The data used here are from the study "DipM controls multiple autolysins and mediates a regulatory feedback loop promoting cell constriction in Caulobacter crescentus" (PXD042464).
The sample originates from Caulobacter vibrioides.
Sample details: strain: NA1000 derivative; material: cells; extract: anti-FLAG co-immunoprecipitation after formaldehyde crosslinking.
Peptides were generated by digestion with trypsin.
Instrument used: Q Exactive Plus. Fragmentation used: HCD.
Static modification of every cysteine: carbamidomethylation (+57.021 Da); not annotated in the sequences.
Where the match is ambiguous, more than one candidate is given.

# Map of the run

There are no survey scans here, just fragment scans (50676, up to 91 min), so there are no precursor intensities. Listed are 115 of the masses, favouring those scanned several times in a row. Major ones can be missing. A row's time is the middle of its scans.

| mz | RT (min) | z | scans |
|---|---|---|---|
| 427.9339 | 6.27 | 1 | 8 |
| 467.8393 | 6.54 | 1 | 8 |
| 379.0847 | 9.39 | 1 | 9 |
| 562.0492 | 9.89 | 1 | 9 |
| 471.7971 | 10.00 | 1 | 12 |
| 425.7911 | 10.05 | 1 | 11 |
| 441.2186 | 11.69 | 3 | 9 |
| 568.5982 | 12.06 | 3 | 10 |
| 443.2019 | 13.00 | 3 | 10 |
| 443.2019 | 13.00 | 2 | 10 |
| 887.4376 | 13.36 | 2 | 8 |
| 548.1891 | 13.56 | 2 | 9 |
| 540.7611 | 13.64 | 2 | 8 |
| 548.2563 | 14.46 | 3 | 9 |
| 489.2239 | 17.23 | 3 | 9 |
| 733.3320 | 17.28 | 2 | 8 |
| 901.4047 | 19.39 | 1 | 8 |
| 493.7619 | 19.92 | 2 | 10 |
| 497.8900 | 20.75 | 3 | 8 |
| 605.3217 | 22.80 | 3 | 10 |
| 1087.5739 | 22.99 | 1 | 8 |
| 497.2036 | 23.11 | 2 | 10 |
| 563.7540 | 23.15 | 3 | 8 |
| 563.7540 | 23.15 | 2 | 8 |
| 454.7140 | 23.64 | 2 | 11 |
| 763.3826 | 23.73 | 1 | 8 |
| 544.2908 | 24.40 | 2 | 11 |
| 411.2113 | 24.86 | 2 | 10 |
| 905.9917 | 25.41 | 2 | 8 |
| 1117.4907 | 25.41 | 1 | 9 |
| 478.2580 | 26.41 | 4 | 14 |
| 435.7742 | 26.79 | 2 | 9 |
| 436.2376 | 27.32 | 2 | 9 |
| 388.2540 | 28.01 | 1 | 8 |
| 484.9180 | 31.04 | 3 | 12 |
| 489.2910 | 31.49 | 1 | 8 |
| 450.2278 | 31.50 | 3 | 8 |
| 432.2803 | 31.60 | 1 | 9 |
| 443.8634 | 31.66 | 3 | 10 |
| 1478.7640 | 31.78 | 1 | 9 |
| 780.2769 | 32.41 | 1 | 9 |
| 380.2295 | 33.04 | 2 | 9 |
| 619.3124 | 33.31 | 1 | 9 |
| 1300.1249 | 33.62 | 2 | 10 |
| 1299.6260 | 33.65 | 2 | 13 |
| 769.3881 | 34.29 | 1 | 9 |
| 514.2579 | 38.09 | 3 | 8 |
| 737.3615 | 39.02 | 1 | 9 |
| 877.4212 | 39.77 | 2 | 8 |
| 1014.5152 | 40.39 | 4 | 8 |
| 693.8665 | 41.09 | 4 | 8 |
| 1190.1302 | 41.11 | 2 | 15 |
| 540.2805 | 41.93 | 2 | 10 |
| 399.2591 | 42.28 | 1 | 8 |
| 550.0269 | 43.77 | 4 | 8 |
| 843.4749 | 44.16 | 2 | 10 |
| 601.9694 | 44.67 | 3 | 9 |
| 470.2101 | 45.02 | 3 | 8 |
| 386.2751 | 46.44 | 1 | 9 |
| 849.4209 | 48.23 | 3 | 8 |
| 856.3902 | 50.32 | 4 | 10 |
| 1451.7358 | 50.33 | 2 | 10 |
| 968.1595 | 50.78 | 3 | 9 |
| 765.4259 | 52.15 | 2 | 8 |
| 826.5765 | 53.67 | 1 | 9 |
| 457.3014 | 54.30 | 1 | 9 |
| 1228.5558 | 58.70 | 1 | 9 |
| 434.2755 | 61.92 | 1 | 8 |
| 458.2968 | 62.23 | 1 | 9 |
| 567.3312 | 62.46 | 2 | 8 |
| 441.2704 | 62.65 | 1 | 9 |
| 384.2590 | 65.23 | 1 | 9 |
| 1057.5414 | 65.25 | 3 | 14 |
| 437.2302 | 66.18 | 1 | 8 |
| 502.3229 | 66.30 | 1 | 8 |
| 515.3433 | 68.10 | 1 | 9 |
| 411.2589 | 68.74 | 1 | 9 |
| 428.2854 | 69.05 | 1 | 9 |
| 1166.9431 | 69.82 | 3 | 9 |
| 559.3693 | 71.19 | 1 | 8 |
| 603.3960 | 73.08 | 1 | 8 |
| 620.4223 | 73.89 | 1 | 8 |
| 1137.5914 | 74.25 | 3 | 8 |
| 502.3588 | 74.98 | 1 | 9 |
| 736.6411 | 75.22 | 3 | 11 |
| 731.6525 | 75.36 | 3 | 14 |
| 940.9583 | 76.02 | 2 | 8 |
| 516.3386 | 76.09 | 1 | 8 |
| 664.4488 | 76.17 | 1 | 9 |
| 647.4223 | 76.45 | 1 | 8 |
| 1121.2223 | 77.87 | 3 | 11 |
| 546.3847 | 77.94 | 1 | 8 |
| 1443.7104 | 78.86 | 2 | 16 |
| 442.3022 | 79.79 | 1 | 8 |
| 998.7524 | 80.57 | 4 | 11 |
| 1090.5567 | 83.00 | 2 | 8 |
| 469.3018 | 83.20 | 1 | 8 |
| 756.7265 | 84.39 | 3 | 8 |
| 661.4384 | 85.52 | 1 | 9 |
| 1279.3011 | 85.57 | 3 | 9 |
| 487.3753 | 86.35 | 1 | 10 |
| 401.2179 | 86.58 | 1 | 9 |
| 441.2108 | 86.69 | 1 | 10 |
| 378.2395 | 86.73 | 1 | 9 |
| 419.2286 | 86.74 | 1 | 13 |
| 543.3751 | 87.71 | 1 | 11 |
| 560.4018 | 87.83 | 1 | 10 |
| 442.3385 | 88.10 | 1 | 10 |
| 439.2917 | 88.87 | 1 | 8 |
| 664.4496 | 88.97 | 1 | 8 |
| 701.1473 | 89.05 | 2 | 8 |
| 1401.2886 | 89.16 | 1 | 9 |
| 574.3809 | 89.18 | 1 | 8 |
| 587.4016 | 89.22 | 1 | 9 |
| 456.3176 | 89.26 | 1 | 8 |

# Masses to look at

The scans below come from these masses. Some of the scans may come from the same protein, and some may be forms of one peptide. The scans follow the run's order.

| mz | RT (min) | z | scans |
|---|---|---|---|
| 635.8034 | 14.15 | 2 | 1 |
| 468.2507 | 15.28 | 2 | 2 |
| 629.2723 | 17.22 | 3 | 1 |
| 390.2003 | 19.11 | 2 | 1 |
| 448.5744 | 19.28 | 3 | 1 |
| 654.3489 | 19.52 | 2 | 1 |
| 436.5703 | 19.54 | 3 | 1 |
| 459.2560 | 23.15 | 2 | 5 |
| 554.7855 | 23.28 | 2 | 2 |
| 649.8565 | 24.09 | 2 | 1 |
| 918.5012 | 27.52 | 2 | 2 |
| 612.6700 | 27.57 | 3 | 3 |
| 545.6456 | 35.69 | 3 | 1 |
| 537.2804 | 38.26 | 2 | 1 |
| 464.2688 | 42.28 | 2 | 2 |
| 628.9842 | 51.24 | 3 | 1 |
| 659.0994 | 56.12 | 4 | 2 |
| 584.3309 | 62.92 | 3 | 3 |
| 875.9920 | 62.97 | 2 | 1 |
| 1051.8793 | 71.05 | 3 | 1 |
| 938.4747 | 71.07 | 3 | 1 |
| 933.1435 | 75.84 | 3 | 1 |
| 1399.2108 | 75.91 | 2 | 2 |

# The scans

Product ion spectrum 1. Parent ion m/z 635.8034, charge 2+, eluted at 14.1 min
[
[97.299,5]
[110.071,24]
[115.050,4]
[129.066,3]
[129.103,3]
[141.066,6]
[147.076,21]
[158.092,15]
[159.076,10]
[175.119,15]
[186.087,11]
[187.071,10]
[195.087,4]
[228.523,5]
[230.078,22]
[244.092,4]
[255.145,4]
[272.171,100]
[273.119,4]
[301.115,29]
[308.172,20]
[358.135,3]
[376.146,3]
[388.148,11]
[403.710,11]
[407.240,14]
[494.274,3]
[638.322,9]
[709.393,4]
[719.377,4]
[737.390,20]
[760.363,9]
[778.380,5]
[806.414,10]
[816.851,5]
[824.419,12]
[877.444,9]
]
Fragment assignments: 147.08 (y2); 376.15 (y5); 308.17 (b3); 407.24 (b4); 494.27 (b5); 638.32 (b7); 737.39 (b8); 824.42 (b9); 129.07 (y2-H2O); 244.09 (y3-H2O); 301.12 (y4-H2O); 358.14 (y5-H2O); 719.38 (b8-H2O); 806.41 (b9-H2O); 403.71 (b9-H2O 2+); 877.44 (b10-H2O); 115.05 (int. GG); 141.07 (int. SA-H2O); 159.08 (int. SA); 186.09 (int. AGG); 187.07 (int. DA); 195.09 (int. GH); 230.08 (int. GGD); 273.12 (int. SAGG); 110.07 (Imm-H)
Peptide call: LGHVSSGVSAGGDAG
Estimated confidence: high, 99%
From: Probable flagellum biosynthesis repressor protein FlbT (flbT, B8H5S2)

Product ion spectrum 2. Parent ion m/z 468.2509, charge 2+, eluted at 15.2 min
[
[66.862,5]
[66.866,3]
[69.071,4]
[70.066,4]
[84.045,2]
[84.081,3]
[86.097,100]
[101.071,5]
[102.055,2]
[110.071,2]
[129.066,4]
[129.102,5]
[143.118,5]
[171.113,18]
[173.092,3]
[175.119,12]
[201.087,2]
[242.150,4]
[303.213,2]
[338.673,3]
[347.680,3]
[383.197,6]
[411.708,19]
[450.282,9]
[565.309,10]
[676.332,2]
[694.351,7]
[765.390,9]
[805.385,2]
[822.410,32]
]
Fragment assignments: 175.12 (y1); 303.21 (y2); 450.28 (y3); 565.31 (y4); 694.35 (y5); 347.68 (y5 2+); 765.39 (y6); 383.20 (y6 2+); 822.41 (y7); 411.71 (y7 2+); 171.11 (b2); 242.15 (b3); 338.67 (y5-H2O 2+); 805.39 (y7-NH3); 143.12 (a2); 101.07 (int. GA-CO); 129.07 (int. GA); 173.09 (int. AE-CO); 201.09 (int. AE); 84.05 (Imm-E-H2O); 84.08 (Imm-K-NH3); 86.10 (Imm-L/I); 102.06 (Imm-E)
Peptide call: IGAEDFKR
Estimated confidence: high, 99%
From: TraB superfamily protein (CCNA_02312, A0A0H3CA42)

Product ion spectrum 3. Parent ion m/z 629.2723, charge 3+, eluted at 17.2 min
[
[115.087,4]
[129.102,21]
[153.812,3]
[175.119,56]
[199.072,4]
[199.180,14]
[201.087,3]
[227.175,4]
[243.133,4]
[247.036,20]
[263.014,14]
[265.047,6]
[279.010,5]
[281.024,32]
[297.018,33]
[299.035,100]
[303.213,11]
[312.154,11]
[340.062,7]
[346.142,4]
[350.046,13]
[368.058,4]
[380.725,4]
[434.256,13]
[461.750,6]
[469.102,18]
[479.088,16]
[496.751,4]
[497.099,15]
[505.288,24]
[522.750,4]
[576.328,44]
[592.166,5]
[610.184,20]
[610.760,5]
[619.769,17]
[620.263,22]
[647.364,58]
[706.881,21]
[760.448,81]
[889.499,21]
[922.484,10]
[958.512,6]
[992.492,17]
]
Fragment assignments: -
Peptide call: not identified

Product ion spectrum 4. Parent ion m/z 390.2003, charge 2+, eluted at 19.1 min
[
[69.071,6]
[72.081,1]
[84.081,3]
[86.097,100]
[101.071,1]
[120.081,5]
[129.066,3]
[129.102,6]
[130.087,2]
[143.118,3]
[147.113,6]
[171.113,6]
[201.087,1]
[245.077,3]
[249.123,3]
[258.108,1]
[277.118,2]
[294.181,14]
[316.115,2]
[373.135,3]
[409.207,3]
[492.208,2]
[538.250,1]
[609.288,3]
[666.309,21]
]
Against scan 2, the neutral mass is about 156.10 Da lighter. Recurring here: that scan's b2. Shifted by that mass: that scan's y2 to 147.11 (y1 here), y3 to 294.18 (y2 here), y4 to 409.21 (y3 here), y5 to 538.25 (y4 here), y6 to 609.29 (y5 here).
Fragment assignments: 147.11 (y1); 294.18 (y2); 409.21 (y3); 538.25 (y4); 609.29 (y5); 666.31 (y6); 171.11 (b2); 129.10 (y1-H2O); 130.09 (y1-NH3); 143.12 (a2); 101.07 (int. GA-CO); 129.07 (int. GA); 201.09 (int. AE); 245.08 (int. ED); 258.11 (int. GAE); 316.12 (int. AED); 373.14 (int. GAED); 84.08 (Imm-K-NH3); 86.10 (Imm-L/I); 120.08 (Imm-F)
Peptide call: IGAEDFK
Estimated confidence: high, 99%
From: TraB superfamily protein (CCNA_02312, A0A0H3CA42)

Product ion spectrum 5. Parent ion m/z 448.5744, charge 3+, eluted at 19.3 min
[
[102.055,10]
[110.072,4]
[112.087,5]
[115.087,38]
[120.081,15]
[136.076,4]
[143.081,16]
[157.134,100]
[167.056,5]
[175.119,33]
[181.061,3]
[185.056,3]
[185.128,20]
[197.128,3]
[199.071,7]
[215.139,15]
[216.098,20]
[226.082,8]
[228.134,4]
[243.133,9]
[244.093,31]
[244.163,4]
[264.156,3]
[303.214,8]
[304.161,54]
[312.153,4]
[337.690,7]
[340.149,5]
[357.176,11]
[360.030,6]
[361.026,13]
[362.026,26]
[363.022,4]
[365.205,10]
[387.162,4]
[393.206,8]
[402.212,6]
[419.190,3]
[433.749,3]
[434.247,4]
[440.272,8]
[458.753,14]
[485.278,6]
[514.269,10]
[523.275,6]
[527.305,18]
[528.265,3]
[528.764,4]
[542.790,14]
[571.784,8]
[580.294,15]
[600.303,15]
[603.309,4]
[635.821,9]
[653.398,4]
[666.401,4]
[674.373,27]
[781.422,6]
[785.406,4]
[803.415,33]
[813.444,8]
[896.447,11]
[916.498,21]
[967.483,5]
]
Fragment assignments: 175.12 (y1); 303.21 (y2); 440.27 (y3); 527.31 (y4); 264.16 (y4 2+); 674.37 (y5); 337.69 (y5 2+); 803.42 (y6); 402.21 (y6 2+); 916.50 (y7); 458.75 (y7 2+); 523.28 (y8 2+); 580.29 (y9 2+); 185.13 (b2); 785.41 (y6-H2O); 393.21 (y6-H2O 2+); 514.27 (y8-H2O 2+); 571.78 (y9-NH3 2+); 157.13 (a2); 215.14 (int. EL-CO); 216.10 (int. NE-CO); 226.08 (int. NE-H2O); 228.13 (int. LN); 243.13 (int. EL); 244.09 (int. NE); 357.18 (int. LNE); 102.06 (Imm-E); 110.07 (Imm-H); 112.09 (Imm-R-NH3); 120.08 (Imm-F)
Peptide call: ALNELEFSHKR
Estimated confidence: high, 99%
From: Large ribosomal subunit protein uL22 (rplV, Q9A8U8)

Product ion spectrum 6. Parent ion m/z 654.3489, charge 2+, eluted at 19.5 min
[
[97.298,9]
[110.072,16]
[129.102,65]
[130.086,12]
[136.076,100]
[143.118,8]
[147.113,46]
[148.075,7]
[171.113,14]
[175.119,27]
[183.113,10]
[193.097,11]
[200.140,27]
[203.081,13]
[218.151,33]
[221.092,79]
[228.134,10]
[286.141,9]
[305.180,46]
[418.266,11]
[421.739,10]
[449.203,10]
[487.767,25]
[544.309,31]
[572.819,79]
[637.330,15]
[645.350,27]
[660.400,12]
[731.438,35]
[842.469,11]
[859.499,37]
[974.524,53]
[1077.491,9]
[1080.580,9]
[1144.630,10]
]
Fragment assignments: 147.11 (y1); 218.15 (y2); 305.18 (y3); 418.27 (y4); 660.40 (y6); 731.44 (y7); 859.50 (y8); 974.52 (y9); 487.77 (y9 2+); 544.31 (y10 2+); 1144.63 (y11); 572.82 (y11 2+); 221.09 (b2); 449.20 (b4); 129.10 (y1-H2O); 130.09 (y1-NH3); 200.14 (y2-H2O); 842.47 (y8-NH3); 421.74 (y8-NH3 2+); 203.08 (b2-H2O); 193.10 (a2); 645.35 (prec-H2O 2+); 143.12 (int. GL-CO); 171.11 (int. GL); 286.14 (int. GLD); 136.08 (Imm-Y)
Peptide call: YGLDQANKLSAK
Estimated confidence: high, 99%
From: TraB superfamily protein (CCNA_02312, A0A0H3CA42)

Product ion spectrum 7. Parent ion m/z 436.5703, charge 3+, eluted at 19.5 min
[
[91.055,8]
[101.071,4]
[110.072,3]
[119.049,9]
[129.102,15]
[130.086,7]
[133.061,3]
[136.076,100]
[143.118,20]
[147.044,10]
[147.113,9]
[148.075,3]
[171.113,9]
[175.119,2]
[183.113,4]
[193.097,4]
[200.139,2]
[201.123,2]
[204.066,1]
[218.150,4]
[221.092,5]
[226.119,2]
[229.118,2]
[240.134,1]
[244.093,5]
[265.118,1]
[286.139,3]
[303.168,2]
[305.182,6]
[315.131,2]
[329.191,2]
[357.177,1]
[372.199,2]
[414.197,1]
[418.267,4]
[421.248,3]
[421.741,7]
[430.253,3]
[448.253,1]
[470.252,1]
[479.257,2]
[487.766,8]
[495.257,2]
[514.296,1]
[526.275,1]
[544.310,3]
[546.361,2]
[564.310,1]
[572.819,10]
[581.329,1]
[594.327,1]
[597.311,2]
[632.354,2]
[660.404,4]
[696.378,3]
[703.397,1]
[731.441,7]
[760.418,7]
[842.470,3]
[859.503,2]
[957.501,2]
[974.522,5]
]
Same neutral mass as scan 6, in a different charge state and at about the same time. The peaks in common include that scan's y4, y6, y7, y8, y9, y9 2+, y10 2+ and y11 2+.
Fragment assignments: 147.11 (y1); 218.15 (y2); 305.18 (y3); 418.27 (y4); 546.36 (y5); 660.40 (y6); 731.44 (y7); 859.50 (y8); 430.25 (y8 2+); 974.52 (y9); 487.77 (y9 2+); 544.31 (y10 2+); 572.82 (y11 2+); 221.09 (b2); 129.10 (y1-H2O); 130.09 (y1-NH3); 200.14 (y2-H2O); 201.12 (y2-NH3); 842.47 (y8-NH3); 421.25 (y8-H2O 2+); 421.74 (y8-NH3 2+); 957.50 (y9-NH3); 479.26 (y9-NH3 2+); 564.31 (y11-NH3 2+); 193.10 (a2); 143.12 (int. GL-CO); 171.11 (int. GL); 229.12 (int. LD); 244.09 (int. DQ); 286.14 (int. GLD); 315.13 (int. DQA); 357.18 (int. LDQ); 414.20 (int. GLDQ); 101.07 (Imm-Q); 136.08 (Imm-Y)
Peptide call: YGLDQANKLSAK
Estimated confidence: high, 99%
From: TraB superfamily protein (CCNA_02312, A0A0H3CA42)

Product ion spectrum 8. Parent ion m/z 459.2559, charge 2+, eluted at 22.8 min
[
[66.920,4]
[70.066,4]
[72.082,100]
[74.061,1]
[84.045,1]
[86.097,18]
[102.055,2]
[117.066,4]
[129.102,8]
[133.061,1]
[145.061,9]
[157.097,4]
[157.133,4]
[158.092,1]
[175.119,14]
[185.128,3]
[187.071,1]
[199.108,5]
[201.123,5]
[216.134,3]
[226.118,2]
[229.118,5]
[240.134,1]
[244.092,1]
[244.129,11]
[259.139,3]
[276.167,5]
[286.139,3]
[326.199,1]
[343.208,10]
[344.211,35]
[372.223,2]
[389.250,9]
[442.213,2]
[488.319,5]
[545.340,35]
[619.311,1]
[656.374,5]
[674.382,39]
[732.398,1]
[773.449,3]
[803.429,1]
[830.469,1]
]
Fragment assignments: 175.12 (y1); 276.17 (y2); 389.25 (y3); 488.32 (y4); 545.34 (y5); 674.38 (y6); 773.45 (y7); 830.47 (y8); 145.06 (b2); 244.13 (b3); 158.09 (y1-NH3); 259.14 (y2-NH3); 372.22 (y3-NH3); 656.37 (y6-H2O); 226.12 (b3-H2O); 117.07 (a2); 216.13 (a3); 129.10 (int. GV-CO); 157.10 (int. GV); 187.07 (int. EG); 201.12 (int. VE-CO); 229.12 (int. VE); 286.14 (int. GVE); 72.08 (Imm-V); 74.06 (Imm-T); 84.05 (Imm-E-H2O); 86.10 (Imm-L/I); 102.06 (Imm-E)
Peptide call: SGVEGVLTR
Estimated confidence: high, 99%
From: TraB superfamily protein (CCNA_02312, A0A0H3CA42)

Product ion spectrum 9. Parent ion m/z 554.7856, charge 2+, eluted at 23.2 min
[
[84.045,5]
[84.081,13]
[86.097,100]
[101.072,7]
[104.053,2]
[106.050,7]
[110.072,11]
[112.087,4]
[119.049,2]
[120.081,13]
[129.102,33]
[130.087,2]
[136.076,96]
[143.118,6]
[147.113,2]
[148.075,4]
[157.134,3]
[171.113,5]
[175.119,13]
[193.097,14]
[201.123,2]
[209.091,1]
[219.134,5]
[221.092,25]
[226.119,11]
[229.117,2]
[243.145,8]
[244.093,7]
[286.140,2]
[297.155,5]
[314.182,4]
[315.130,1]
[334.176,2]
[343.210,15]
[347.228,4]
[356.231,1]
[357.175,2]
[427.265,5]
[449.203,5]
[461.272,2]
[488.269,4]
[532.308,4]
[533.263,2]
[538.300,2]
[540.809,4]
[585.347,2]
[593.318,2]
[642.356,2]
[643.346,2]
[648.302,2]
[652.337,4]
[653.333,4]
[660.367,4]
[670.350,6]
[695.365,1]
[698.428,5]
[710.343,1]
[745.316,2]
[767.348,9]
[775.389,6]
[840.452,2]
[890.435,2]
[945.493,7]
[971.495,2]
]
Relative to scan 6, the neutral mass is about 199.13 Da lighter. Shared peaks include that scan's b2 and b4. Moved by the same mass: scan 6's y3 to 106.05 (y1 here), y4 to 219.13 (y2 here), y6 to 461.27 (y4 here), y7 to 532.31 (y5 here), y8 to 660.37 (y6 here).
Fragment assignments: 106.05 (y1); 219.13 (y2); 347.23 (y3); 461.27 (y4); 532.31 (y5); 660.37 (y6); 775.39 (y7); 945.49 (y9); 221.09 (b2); 334.18 (b3); 449.20 (b4); 648.30 (b6); 890.44 (b8); 201.12 (y2-H2O); 642.36 (y6-H2O); 643.35 (y6-NH3); 745.32 (b7-NH3); 193.10 (a2); 143.12 (int. GL-CO); 171.11 (int. GL); 229.12 (int. LD); 243.15 (int. NK); 244.09 (int. DQ); 286.14 (int. GLD); 314.18 (int. ANK); 315.13 (int. DQA); 356.23 (int. NKL); 357.18 (int. LDQ); 427.27 (int. ANKL); 84.05 (Imm-Q-NH3); 84.08 (Imm-K-NH3); 86.10 (Imm-L/I); 101.07 (Imm-Q); 136.08 (Imm-Y)
Peptide call: YGLDQANKLS
Estimated confidence: high, 99%
From: TraB superfamily protein (CCNA_02312, A0A0H3CA42)

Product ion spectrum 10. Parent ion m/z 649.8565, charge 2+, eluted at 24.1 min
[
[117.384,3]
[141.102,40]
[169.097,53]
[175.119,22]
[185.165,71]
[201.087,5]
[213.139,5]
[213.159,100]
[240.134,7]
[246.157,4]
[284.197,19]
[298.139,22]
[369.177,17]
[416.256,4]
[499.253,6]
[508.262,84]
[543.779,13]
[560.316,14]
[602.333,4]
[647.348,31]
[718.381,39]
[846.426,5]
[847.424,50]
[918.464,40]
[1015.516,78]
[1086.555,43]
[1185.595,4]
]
Fragment assignments: 175.12 (y1); 246.16 (y2); 560.32 (y5); 647.35 (y6); 718.38 (y7); 847.42 (y8); 918.46 (y9); 1015.52 (y10); 508.26 (y10 2+); 1086.56 (y11); 543.78 (y11 2+); 213.16 (b2); 284.20 (b3); 499.25 (y10-H2O 2+); 185.17 (a2); 141.10 (int. AP-CO); 169.10 (int. AP); 201.09 (int. AE); 240.13 (int. APA); 298.14 (int. PAE); 369.18 (int. APAE)
Peptide call: IVAPAEASSNLAR
Estimated confidence: high, 99%
From: Glutamyl-tRNA(Gln) amidotransferase subunit A (gatA, B8GZJ5)

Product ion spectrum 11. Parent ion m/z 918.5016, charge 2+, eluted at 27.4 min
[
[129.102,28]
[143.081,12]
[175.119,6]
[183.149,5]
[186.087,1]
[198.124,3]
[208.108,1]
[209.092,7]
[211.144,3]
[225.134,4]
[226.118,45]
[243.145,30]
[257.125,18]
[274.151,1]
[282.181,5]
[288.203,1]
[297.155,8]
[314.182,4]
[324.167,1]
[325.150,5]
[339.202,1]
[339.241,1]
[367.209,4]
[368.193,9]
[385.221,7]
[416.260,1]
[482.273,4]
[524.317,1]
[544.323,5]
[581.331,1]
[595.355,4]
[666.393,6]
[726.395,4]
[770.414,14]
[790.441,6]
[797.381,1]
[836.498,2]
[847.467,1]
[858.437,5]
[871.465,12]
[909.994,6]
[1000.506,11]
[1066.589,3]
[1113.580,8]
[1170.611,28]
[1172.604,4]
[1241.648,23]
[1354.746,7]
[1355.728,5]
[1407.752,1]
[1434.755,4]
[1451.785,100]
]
Fragment assignments: 175.12 (y1); 288.20 (y2); 416.26 (y3); 544.32 (y4); 770.41 (y6); 871.47 (y7); 1000.51 (y8); 1113.58 (y9); 1170.61 (y10); 1241.65 (y11); 1451.79 (y13); 726.40 (y13 2+); 790.44 (y14 2+); 847.47 (y15 2+); 143.08 (b2); 257.13 (b3); 385.22 (b4); 482.27 (b5); 595.36 (b6); 666.39 (b7); 836.50 (b9); 1066.59 (b11); 1434.76 (y13-NH3); 367.21 (b4-H2O); 368.19 (b4-NH3); 909.99 (prec-NH3 2+); 183.15 (int. PI-CO); 186.09 (int. AN); 211.14 (int. PI); 243.15 (int. NK); 282.18 (int. PIA); 314.18 (int. ANK); 339.20 (int. PIAG); 339.24 (int. KPI); 581.33 (int. PIAGLE)
Peptide call: AANKPIAGLETPEQQIR
Estimated confidence: high, 99%
From: TraB superfamily protein (CCNA_02312, A0A0H3CA42)

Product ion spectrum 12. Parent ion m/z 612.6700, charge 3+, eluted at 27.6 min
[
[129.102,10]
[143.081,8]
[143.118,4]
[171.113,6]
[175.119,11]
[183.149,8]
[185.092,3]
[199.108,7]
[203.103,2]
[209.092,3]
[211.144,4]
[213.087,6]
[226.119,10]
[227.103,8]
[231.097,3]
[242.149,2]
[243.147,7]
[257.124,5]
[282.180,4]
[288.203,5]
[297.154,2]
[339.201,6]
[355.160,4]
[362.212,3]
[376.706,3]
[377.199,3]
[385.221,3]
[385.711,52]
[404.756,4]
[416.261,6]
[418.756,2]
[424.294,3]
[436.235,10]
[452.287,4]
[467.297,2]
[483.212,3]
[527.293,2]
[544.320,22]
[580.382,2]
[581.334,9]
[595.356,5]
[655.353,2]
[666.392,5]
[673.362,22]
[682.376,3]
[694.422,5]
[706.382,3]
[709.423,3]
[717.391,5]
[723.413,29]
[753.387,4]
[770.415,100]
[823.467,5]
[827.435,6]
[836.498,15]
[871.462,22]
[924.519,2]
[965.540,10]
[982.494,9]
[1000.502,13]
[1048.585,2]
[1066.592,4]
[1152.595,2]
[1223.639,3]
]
The same neutral mass as scan 11, in a different charge state and at about the same time. The peaks in common include that scan's b11, y1, y2, y3, y4, y6, y7 and y8.
Fragment assignments: 175.12 (y1); 288.20 (y2); 416.26 (y3); 544.32 (y4); 673.36 (y5); 770.42 (y6); 385.71 (y6 2+); 871.46 (y7); 436.24 (y7 2+); 1000.50 (y8); 143.08 (b2); 257.12 (b3); 385.22 (b4); 595.36 (b6); 666.39 (b7); 723.41 (b8); 362.21 (b8 2+); 836.50 (b9); 418.76 (b9 2+); 965.54 (b10); 1066.59 (b11); 527.29 (y4-NH3); 655.35 (y5-H2O); 753.39 (y6-NH3); 376.71 (y6-H2O 2+); 377.20 (y6-NH3 2+); 982.49 (y8-H2O); 1152.60 (y10-H2O); 1223.64 (y11-H2O); 717.39 (y13-H2O 2+); 706.38 (b8-NH3); 1048.59 (b11-H2O); 143.12 (int. GL-CO); 171.11 (int. GL); 183.15 (int. PI-CO); 199.11 (int. TP); 203.10 (int. ET-CO); 209.09 (int. PE-H2O); 211.14 (int. PI); 213.09 (int. ET-H2O); 227.10 (int. PE); 231.10 (int. ET); 242.15 (int. QI); 243.15 (int. NK); 282.18 (int. PIA); 339.20 (int. PIAG); 355.16 (int. PEQ); 452.29 (int. PIAGL)
Peptide call: AANKPIAGLETPEQQIR
Estimated confidence: high, 99%
From: TraB superfamily protein (CCNA_02312, A0A0H3CA42)

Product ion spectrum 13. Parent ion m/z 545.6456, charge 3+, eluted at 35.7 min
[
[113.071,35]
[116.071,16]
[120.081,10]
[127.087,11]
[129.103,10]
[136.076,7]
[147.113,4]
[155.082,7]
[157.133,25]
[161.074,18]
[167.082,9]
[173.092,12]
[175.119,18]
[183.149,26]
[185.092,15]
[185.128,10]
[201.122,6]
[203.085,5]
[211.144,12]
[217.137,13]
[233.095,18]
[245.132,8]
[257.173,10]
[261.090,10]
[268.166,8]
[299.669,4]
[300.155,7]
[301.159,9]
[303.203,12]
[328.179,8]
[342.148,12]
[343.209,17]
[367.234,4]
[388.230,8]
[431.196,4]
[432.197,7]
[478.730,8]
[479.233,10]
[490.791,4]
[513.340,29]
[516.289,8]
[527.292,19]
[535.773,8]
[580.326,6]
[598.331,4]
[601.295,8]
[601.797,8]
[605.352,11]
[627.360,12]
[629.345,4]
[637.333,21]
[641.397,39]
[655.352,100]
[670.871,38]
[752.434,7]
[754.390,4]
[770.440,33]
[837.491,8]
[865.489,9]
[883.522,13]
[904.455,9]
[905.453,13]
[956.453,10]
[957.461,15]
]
Fragment assignments: 147.11 (y1); 303.20 (y3); 513.34 (y5); 257.17 (y5 2+); 641.40 (y7); 770.44 (y8); 883.52 (y9); 490.79 (y10 2+); 527.29 (b5); 598.33 (b6); 299.67 (b6 2+); 655.35 (b7); 328.18 (b7 2+); 865.49 (b9); 129.10 (y1-H2O); 752.43 (y8-H2O); 627.36 (a7); 837.49 (a9); 268.17 (int. GPL); 300.16 (int. LGE); 367.23 (int. PLGV)
Peptide call: RALGEAGPLEGAPLGVK
Estimated confidence: high, 99%
From: Glutamyl-tRNA(Gln) amidotransferase subunit A (gatA, B8GZJ5)
Likely interfering peptide: EMVAMLSDTHQAAAR, charge 3, m/z 544.26; its peaks: 175.12 (y1); 261.09 (b2); 388.23 (y4); 431.20 (b4); 516.29 (y5); 754.39 (y7); 956.45 (y9)

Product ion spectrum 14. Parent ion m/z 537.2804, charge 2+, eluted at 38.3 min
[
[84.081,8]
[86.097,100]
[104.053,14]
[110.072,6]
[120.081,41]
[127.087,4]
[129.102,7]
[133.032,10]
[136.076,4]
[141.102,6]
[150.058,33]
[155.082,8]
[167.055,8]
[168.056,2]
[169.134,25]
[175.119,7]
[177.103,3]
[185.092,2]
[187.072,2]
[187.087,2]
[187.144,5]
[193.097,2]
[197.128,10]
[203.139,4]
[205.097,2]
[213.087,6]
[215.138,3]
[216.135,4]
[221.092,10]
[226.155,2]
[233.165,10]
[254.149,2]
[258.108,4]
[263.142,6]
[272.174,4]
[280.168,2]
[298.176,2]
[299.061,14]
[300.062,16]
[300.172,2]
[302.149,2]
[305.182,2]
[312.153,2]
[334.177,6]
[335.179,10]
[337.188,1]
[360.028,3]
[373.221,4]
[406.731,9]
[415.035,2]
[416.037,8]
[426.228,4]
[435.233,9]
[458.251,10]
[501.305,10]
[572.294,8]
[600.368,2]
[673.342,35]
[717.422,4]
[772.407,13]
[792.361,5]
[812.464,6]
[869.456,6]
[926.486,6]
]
Fragment assignments: 175.12 (y1); 458.25 (y3); 572.29 (y4); 673.34 (y5); 772.41 (y6); 869.46 (y7); 435.23 (y7 2+); 926.49 (y8); 205.10 (b2); 302.15 (b3); 426.23 (y7-H2O 2+); 187.09 (b2-H2O); 177.10 (a2); 254.15 (int. GPV); 298.18 (int. PVT); 120.08 (Imm-F)
Peptide call: FGPVTNPWR
Estimated confidence: high, 99%
From: Glutamyl-tRNA(Gln) amidotransferase subunit A (gatA, B8GZJ5)

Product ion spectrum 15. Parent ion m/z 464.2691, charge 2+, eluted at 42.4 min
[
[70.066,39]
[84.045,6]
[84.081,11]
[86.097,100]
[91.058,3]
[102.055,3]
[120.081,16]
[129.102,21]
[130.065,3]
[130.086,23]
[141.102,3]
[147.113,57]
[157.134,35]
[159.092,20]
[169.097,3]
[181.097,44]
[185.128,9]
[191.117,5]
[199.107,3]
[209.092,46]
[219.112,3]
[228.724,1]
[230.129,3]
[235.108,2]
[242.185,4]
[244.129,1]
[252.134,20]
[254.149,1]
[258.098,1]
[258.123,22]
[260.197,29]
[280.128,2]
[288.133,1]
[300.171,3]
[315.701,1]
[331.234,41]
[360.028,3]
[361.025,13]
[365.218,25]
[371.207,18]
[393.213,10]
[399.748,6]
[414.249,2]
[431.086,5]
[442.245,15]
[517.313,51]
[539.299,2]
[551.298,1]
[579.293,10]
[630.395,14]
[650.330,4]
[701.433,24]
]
Fragment assignments: 147.11 (y1); 260.20 (y2); 331.23 (y3); 517.31 (y4); 630.40 (y5); 315.70 (y5 2+); 701.43 (y6); 399.75 (y7 2+); 129.10 (y1-H2O); 130.09 (y1-NH3); 242.19 (y2-H2O); 209.09 (b2-H2O); 280.13 (b3-H2O); 393.21 (b4-H2O); 579.29 (b5-H2O); 650.33 (b6-H2O); 102.06 (a1); 199.11 (a2); 141.10 (int. PA-CO); 157.13 (int. AL-CO); 169.10 (int. PA); 185.13 (int. AL); 230.13 (int. WA-CO); 258.12 (int. WA); 300.17 (int. LW); 371.21 (int. ALW); 442.25 (int. ALWA); 539.30 (int. PALWA); 70.07 (Imm-P); 84.05 (Imm-E-H2O); 84.08 (Imm-K-NH3); 86.10 (Imm-L/I); 159.09 (Imm-W)
Peptide call: EPALWAIK
Estimated confidence: high, 99%
From: TraB superfamily protein (CCNA_02312, A0A0H3CA42)

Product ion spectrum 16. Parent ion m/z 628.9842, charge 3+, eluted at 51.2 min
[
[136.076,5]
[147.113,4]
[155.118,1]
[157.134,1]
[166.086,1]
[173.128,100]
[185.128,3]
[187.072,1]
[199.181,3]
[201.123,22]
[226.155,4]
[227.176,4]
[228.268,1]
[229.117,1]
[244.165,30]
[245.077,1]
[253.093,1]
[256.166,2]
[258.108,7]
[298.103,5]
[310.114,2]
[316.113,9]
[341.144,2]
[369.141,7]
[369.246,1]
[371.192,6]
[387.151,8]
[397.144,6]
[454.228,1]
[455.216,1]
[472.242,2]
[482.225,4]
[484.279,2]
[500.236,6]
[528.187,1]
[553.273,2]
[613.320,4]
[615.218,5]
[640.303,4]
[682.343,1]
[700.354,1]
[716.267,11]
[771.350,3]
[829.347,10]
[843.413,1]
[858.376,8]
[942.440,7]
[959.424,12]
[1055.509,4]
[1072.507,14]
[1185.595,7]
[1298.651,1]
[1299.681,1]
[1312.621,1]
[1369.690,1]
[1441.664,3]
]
Fragment assignments: 147.11 (y1); 244.17 (y2); 553.27 (y5); 640.30 (y6); 771.35 (y7); 858.38 (y8); 959.42 (y9); 1072.51 (y10); 1185.60 (y11); 201.12 (b2); 700.35 (b7); 226.16 (y2-H2O); 682.34 (b7-H2O); 173.13 (a2); 157.13 (int. AL-CO); 185.13 (int. AL); 187.07 (int. DA); 199.18 (int. LL-CO); 227.18 (int. LL); 229.12 (int. VE); 245.08 (int. ED); 253.09 (int. HD); 256.17 (int. AAL); 258.11 (int. DAA); 298.10 (int. EDA-H2O); 310.11 (int. GHD); 316.11 (int. EDA); 369.25 (int. AALL); 371.19 (int. DAAL); 387.15 (int. EDAA); 397.14 (int. SGHD)
Peptide call: TVEDAALLLTSMSGHDPK
Estimated confidence: high, 99%
From: Glutamyl-tRNA(Gln) amidotransferase subunit A (gatA, B8GZJ5)

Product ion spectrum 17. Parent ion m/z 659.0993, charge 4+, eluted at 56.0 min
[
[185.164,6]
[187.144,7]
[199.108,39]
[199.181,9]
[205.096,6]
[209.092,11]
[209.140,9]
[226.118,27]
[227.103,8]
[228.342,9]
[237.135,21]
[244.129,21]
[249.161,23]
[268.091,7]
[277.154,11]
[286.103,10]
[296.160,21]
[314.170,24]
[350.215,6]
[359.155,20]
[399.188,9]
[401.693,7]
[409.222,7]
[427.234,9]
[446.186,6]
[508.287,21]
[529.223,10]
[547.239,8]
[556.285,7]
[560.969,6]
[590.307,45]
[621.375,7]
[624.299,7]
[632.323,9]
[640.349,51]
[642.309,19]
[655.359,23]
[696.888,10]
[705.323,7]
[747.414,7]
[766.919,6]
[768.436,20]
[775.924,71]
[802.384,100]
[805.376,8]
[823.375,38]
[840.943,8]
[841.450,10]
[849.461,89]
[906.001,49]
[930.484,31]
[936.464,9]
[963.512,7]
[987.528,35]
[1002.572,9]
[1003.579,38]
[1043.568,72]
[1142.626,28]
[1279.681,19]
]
Fragment assignments: 590.31 (y4); 705.32 (y5); 802.38 (y6); 401.69 (y6 2+); 930.48 (y7); 1043.57 (y8); 1142.63 (y9); 1279.68 (y10); 640.35 (y10 2+); 427.23 (y10 3+); 696.89 (y11 2+); 747.41 (y12 2+); 775.92 (y13 2+); 849.46 (y14 2+); 906.00 (y15 2+); 987.53 (y16 2+); 244.13 (b2); 359.16 (b3); 446.19 (b4); 547.24 (b5); 823.38 (b7); 936.46 (b8); 766.92 (y13-H2O 2+); 840.94 (y14-NH3 2+); 226.12 (b2-H2O); 227.10 (b2-NH3); 529.22 (b5-H2O); 642.31 (b6-H2O); 805.38 (b7-H2O); 205.10 (int. FG); 209.14 (int. HV-CO); 237.14 (int. HV); 249.16 (int. IY-CO); 277.15 (int. IY); 409.22 (int. GTIH); 841.45 (y14-NH3 2+ 13C)
Peptide call: DKDSTIYLFGTIHVLKPDTQWR
Estimated confidence: high, 99%
From: TraB superfamily protein (CCNA_02312, A0A0H3CA42)

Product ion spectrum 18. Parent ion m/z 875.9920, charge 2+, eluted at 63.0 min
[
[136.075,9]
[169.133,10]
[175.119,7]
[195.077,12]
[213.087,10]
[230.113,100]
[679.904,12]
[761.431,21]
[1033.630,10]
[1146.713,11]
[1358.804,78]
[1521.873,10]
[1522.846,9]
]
Fragment assignments: 175.12 (y1); 1033.63 (y8); 1146.71 (y9); 1358.80 (y11); 679.90 (y11 2+); 1521.87 (y12); 761.43 (y12 2+); 230.11 (b2); 213.09 (b2-NH3); 136.08 (Imm-Y)
Peptide call: TQYPDLYELLLVKR
Estimated confidence: fairly high, 90%
From: TraB superfamily protein (CCNA_02312, A0A0H3CA42)

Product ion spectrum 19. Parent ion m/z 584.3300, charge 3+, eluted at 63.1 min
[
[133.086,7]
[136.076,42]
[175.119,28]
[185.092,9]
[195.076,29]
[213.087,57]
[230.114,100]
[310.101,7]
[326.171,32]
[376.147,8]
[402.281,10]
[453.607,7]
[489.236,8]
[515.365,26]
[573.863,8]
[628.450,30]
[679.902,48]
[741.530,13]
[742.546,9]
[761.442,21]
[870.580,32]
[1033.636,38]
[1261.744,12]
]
The same neutral mass as scan 18, in a different charge state and at about the same time. The peaks in common include that scan's b2, y1, y8, y11 2+ and y12 2+.
Fragment assignments: 175.12 (y1); 402.28 (y3); 515.37 (y4); 628.45 (y5); 741.53 (y6); 870.58 (y7); 1033.64 (y8); 573.86 (y9 2+); 1261.74 (y10); 679.90 (y11 2+); 453.61 (y11 3+); 761.44 (y12 2+); 230.11 (b2); 213.09 (b2-NH3); 376.15 (b3-NH3); 326.17 (int. PDL); 489.24 (int. YPDL); 136.08 (Imm-Y)
Peptide call: TQYPDLYELLLVKR
Estimated confidence: high, 99%
From: TraB superfamily protein (CCNA_02312, A0A0H3CA42)

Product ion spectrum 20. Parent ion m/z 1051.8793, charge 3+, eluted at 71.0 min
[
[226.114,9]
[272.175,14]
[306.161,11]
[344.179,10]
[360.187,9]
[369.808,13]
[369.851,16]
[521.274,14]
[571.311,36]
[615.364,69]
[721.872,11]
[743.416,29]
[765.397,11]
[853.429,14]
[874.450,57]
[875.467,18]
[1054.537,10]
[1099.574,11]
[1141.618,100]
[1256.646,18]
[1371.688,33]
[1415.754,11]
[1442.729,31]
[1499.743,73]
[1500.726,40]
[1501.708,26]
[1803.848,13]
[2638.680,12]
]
Fragment assignments: 306.16 (y2); 615.36 (y5); 743.42 (y6); 874.45 (y7); 1141.62 (y10); 571.31 (y10 2+); 1256.65 (y11); 1371.69 (y12); 1499.74 (y14); 1099.57 (b11); 1442.73 (b14); 721.87 (b14 2+); 853.43 (b9-H2O); 1415.75 (b28-H2O 2+); 344.18 (int. TLE)
Peptide call: IDKALADSGDLTLELVGADDPAVMQPLVMR
Estimated confidence: fairly high, 90%
From: TraB superfamily protein (CCNA_02312, A0A0H3CA42)

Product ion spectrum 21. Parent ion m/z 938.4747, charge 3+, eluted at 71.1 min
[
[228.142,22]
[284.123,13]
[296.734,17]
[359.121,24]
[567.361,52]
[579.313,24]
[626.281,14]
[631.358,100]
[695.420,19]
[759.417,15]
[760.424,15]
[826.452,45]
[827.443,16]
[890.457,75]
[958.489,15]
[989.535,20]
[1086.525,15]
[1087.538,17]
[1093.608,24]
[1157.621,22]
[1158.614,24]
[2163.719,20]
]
Fragment assignments: 631.36 (y5); 759.42 (y6); 890.46 (y7); 989.54 (y8); 1157.62 (y10); 579.31 (y10 2+); 1086.53 (b11); 567.36 (y5-CH4SO); 695.42 (y6-CH4SO); 284.12 (int. DPA); 359.12 (int. GADD); 1087.54 (b11 13C)
Peptide call: ALADSGDLTLELVGADDPAVMQPLVM[Oxidation]R
Estimated confidence: low, 60%
Other candidates: anything else (low, 40%)
From: TraB superfamily protein (CCNA_02312, A0A0H3CA42), if the peptide is right

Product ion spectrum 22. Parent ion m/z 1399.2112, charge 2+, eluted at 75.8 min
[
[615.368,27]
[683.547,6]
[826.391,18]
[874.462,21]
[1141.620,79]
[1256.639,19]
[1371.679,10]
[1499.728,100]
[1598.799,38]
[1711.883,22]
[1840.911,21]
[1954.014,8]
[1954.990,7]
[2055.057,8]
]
Relative to scan 20, the neutral mass is about 356.21 Da lighter. Shared peaks include scan 20's y5, y7, y10, y11, y12 and y14.
Fragment assignments: 615.37 (y5); 874.46 (y7); 1141.62 (y10); 1256.64 (y11); 1371.68 (y12); 1499.73 (y14); 1598.80 (y15); 1711.88 (y16); 1840.91 (y17); 1954.01 (y18); 2055.06 (y19); 826.39 (b9-H2O)
Peptide call: ALADSGDLTLELVGADDPAVMQPLVMR
Estimated confidence: fairly high, 90%
From: TraB superfamily protein (CCNA_02312, A0A0H3CA42)

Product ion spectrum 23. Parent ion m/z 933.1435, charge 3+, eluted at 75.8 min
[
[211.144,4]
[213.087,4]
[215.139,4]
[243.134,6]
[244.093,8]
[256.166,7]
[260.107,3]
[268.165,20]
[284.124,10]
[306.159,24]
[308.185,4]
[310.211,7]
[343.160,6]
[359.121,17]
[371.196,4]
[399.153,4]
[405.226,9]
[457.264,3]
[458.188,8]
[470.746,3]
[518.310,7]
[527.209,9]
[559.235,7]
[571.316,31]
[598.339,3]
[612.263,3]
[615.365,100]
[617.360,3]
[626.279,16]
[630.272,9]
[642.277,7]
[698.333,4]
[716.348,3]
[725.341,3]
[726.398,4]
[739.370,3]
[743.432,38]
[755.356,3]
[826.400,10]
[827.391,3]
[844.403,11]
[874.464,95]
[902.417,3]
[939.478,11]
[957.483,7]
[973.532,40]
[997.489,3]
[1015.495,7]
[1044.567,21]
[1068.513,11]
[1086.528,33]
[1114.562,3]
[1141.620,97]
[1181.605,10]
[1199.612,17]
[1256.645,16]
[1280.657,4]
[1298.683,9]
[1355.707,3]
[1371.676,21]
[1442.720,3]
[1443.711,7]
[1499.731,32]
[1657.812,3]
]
The same neutral mass as scan 22, at another charge and at about the same time. The peaks in common include that scan's y5, y7, y10, y11, y12 and y14.
Fragment assignments: 306.16 (y2); 405.23 (y3); 518.31 (y4); 615.37 (y5); 308.19 (y5 2+); 743.43 (y6); 874.46 (y7); 973.53 (y8); 1044.57 (y9); 1141.62 (y10); 571.32 (y10 2+); 1256.65 (y11); 1371.68 (y12); 1442.72 (y13); 1499.73 (y14); 256.17 (b3); 371.20 (b4); 630.27 (b7); 844.40 (b9); 957.48 (b10); 1086.53 (b11); 1199.61 (b12); 1298.68 (b13); 1355.71 (b14); 598.34 (y5-NH3); 726.40 (y6-NH3); 612.26 (b7-H2O); 725.34 (b8-H2O); 826.40 (b9-H2O); 939.48 (b10-H2O); 1068.51 (b11-H2O); 1181.61 (b12-H2O); 1280.66 (b13-H2O); 211.14 (int. PL); 213.09 (int. DP); 215.14 (int. LT); 243.13 (int. LE); 244.09 (int. GAD); 260.11 (int. MQ); 268.17 (int. PAV); 284.12 (int. DPA); 310.21 (int. PLV); 343.16 (int. VGAD); 359.12 (int. GADD); 399.15 (int. ADDP); 457.26 (int. LTLE)
Peptide call: ALADSGDLTLELVGADDPAVMQPLVMR
Estimated confidence: high, 99%
From: TraB superfamily protein (CCNA_02312, A0A0H3CA42)

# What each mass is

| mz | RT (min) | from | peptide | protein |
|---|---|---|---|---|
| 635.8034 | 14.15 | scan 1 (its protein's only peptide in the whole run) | LGHVSSGVSAGGDAG | flbT (rests on one peptide) |
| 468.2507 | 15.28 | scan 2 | IGAEDFKR | TraB superfamily protein (A0A0H3CA42) |
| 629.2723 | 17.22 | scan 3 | unlabelled | - |
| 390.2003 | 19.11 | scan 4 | IGAEDFK | TraB superfamily protein (A0A0H3CA42) |
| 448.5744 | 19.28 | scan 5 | ALNELEFSHKR | rplV |
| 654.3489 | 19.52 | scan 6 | YGLDQANKLSAK | TraB superfamily protein (A0A0H3CA42) |
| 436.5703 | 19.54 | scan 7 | YGLDQANKLSAK | TraB superfamily protein (A0A0H3CA42) |
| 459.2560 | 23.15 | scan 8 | SGVEGVLTR | TraB superfamily protein (A0A0H3CA42) |
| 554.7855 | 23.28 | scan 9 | YGLDQANKLS | TraB superfamily protein (A0A0H3CA42) |
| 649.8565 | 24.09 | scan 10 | IVAPAEASSNLAR | gatA |
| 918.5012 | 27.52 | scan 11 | AANKPIAGLETPEQQIR | TraB superfamily protein (A0A0H3CA42) |
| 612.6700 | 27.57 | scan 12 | AANKPIAGLETPEQQIR | TraB superfamily protein (A0A0H3CA42) |
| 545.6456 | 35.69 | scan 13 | RALGEAGPLEGAPLGVK | gatA |
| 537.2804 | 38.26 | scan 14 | FGPVTNPWR | gatA |
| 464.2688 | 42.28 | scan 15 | EPALWAIK | TraB superfamily protein (A0A0H3CA42) |
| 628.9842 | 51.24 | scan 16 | TVEDAALLLTSMSGHDPK | gatA |
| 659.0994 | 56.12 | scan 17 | DKDSTIYLFGTIHVLKPDTQWR | TraB superfamily protein (A0A0H3CA42) |
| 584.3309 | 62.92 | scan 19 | TQYPDLYELLLVKR | TraB superfamily protein (A0A0H3CA42) |
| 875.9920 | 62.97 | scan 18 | TQYPDLYELLLVKR | TraB superfamily protein (A0A0H3CA42) |
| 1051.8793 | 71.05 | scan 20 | IDKALADSGDLTLELVGADDPAVMQPLVMR | TraB superfamily protein (A0A0H3CA42) |
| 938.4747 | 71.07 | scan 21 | ALADSGDLTLELVGADDPAVMQPLVM[Oxidation]R (uncertain) | TraB superfamily protein (A0A0H3CA42), if the peptide is right |
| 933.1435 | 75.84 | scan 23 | ALADSGDLTLELVGADDPAVMQPLVMR | TraB superfamily protein (A0A0H3CA42) |
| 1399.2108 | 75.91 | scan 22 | ALADSGDLTLELVGADDPAVMQPLVMR | TraB superfamily protein (A0A0H3CA42) |

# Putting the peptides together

- Scans 2, 4, 6, 7, 8, 9, 11, 12, 15, 17, 18, 19, 20, 22 and 23: 11 peptides of TraB superfamily protein (CCNA_02312, A0A0H3CA42). These scans cover residues 31-60, 64-113, 154-162, 166-182 and 235-248 of its 296 residues. Scan 21 may belong here too.
- Scans 10, 13, 14 and 16: 4 peptides of Glutamyl-tRNA(Gln) amidotransferase subunit A (gatA, B8GZJ5). These scans cover residues 61-77, 136-144, 222-239 and 314-326 of its 489 residues.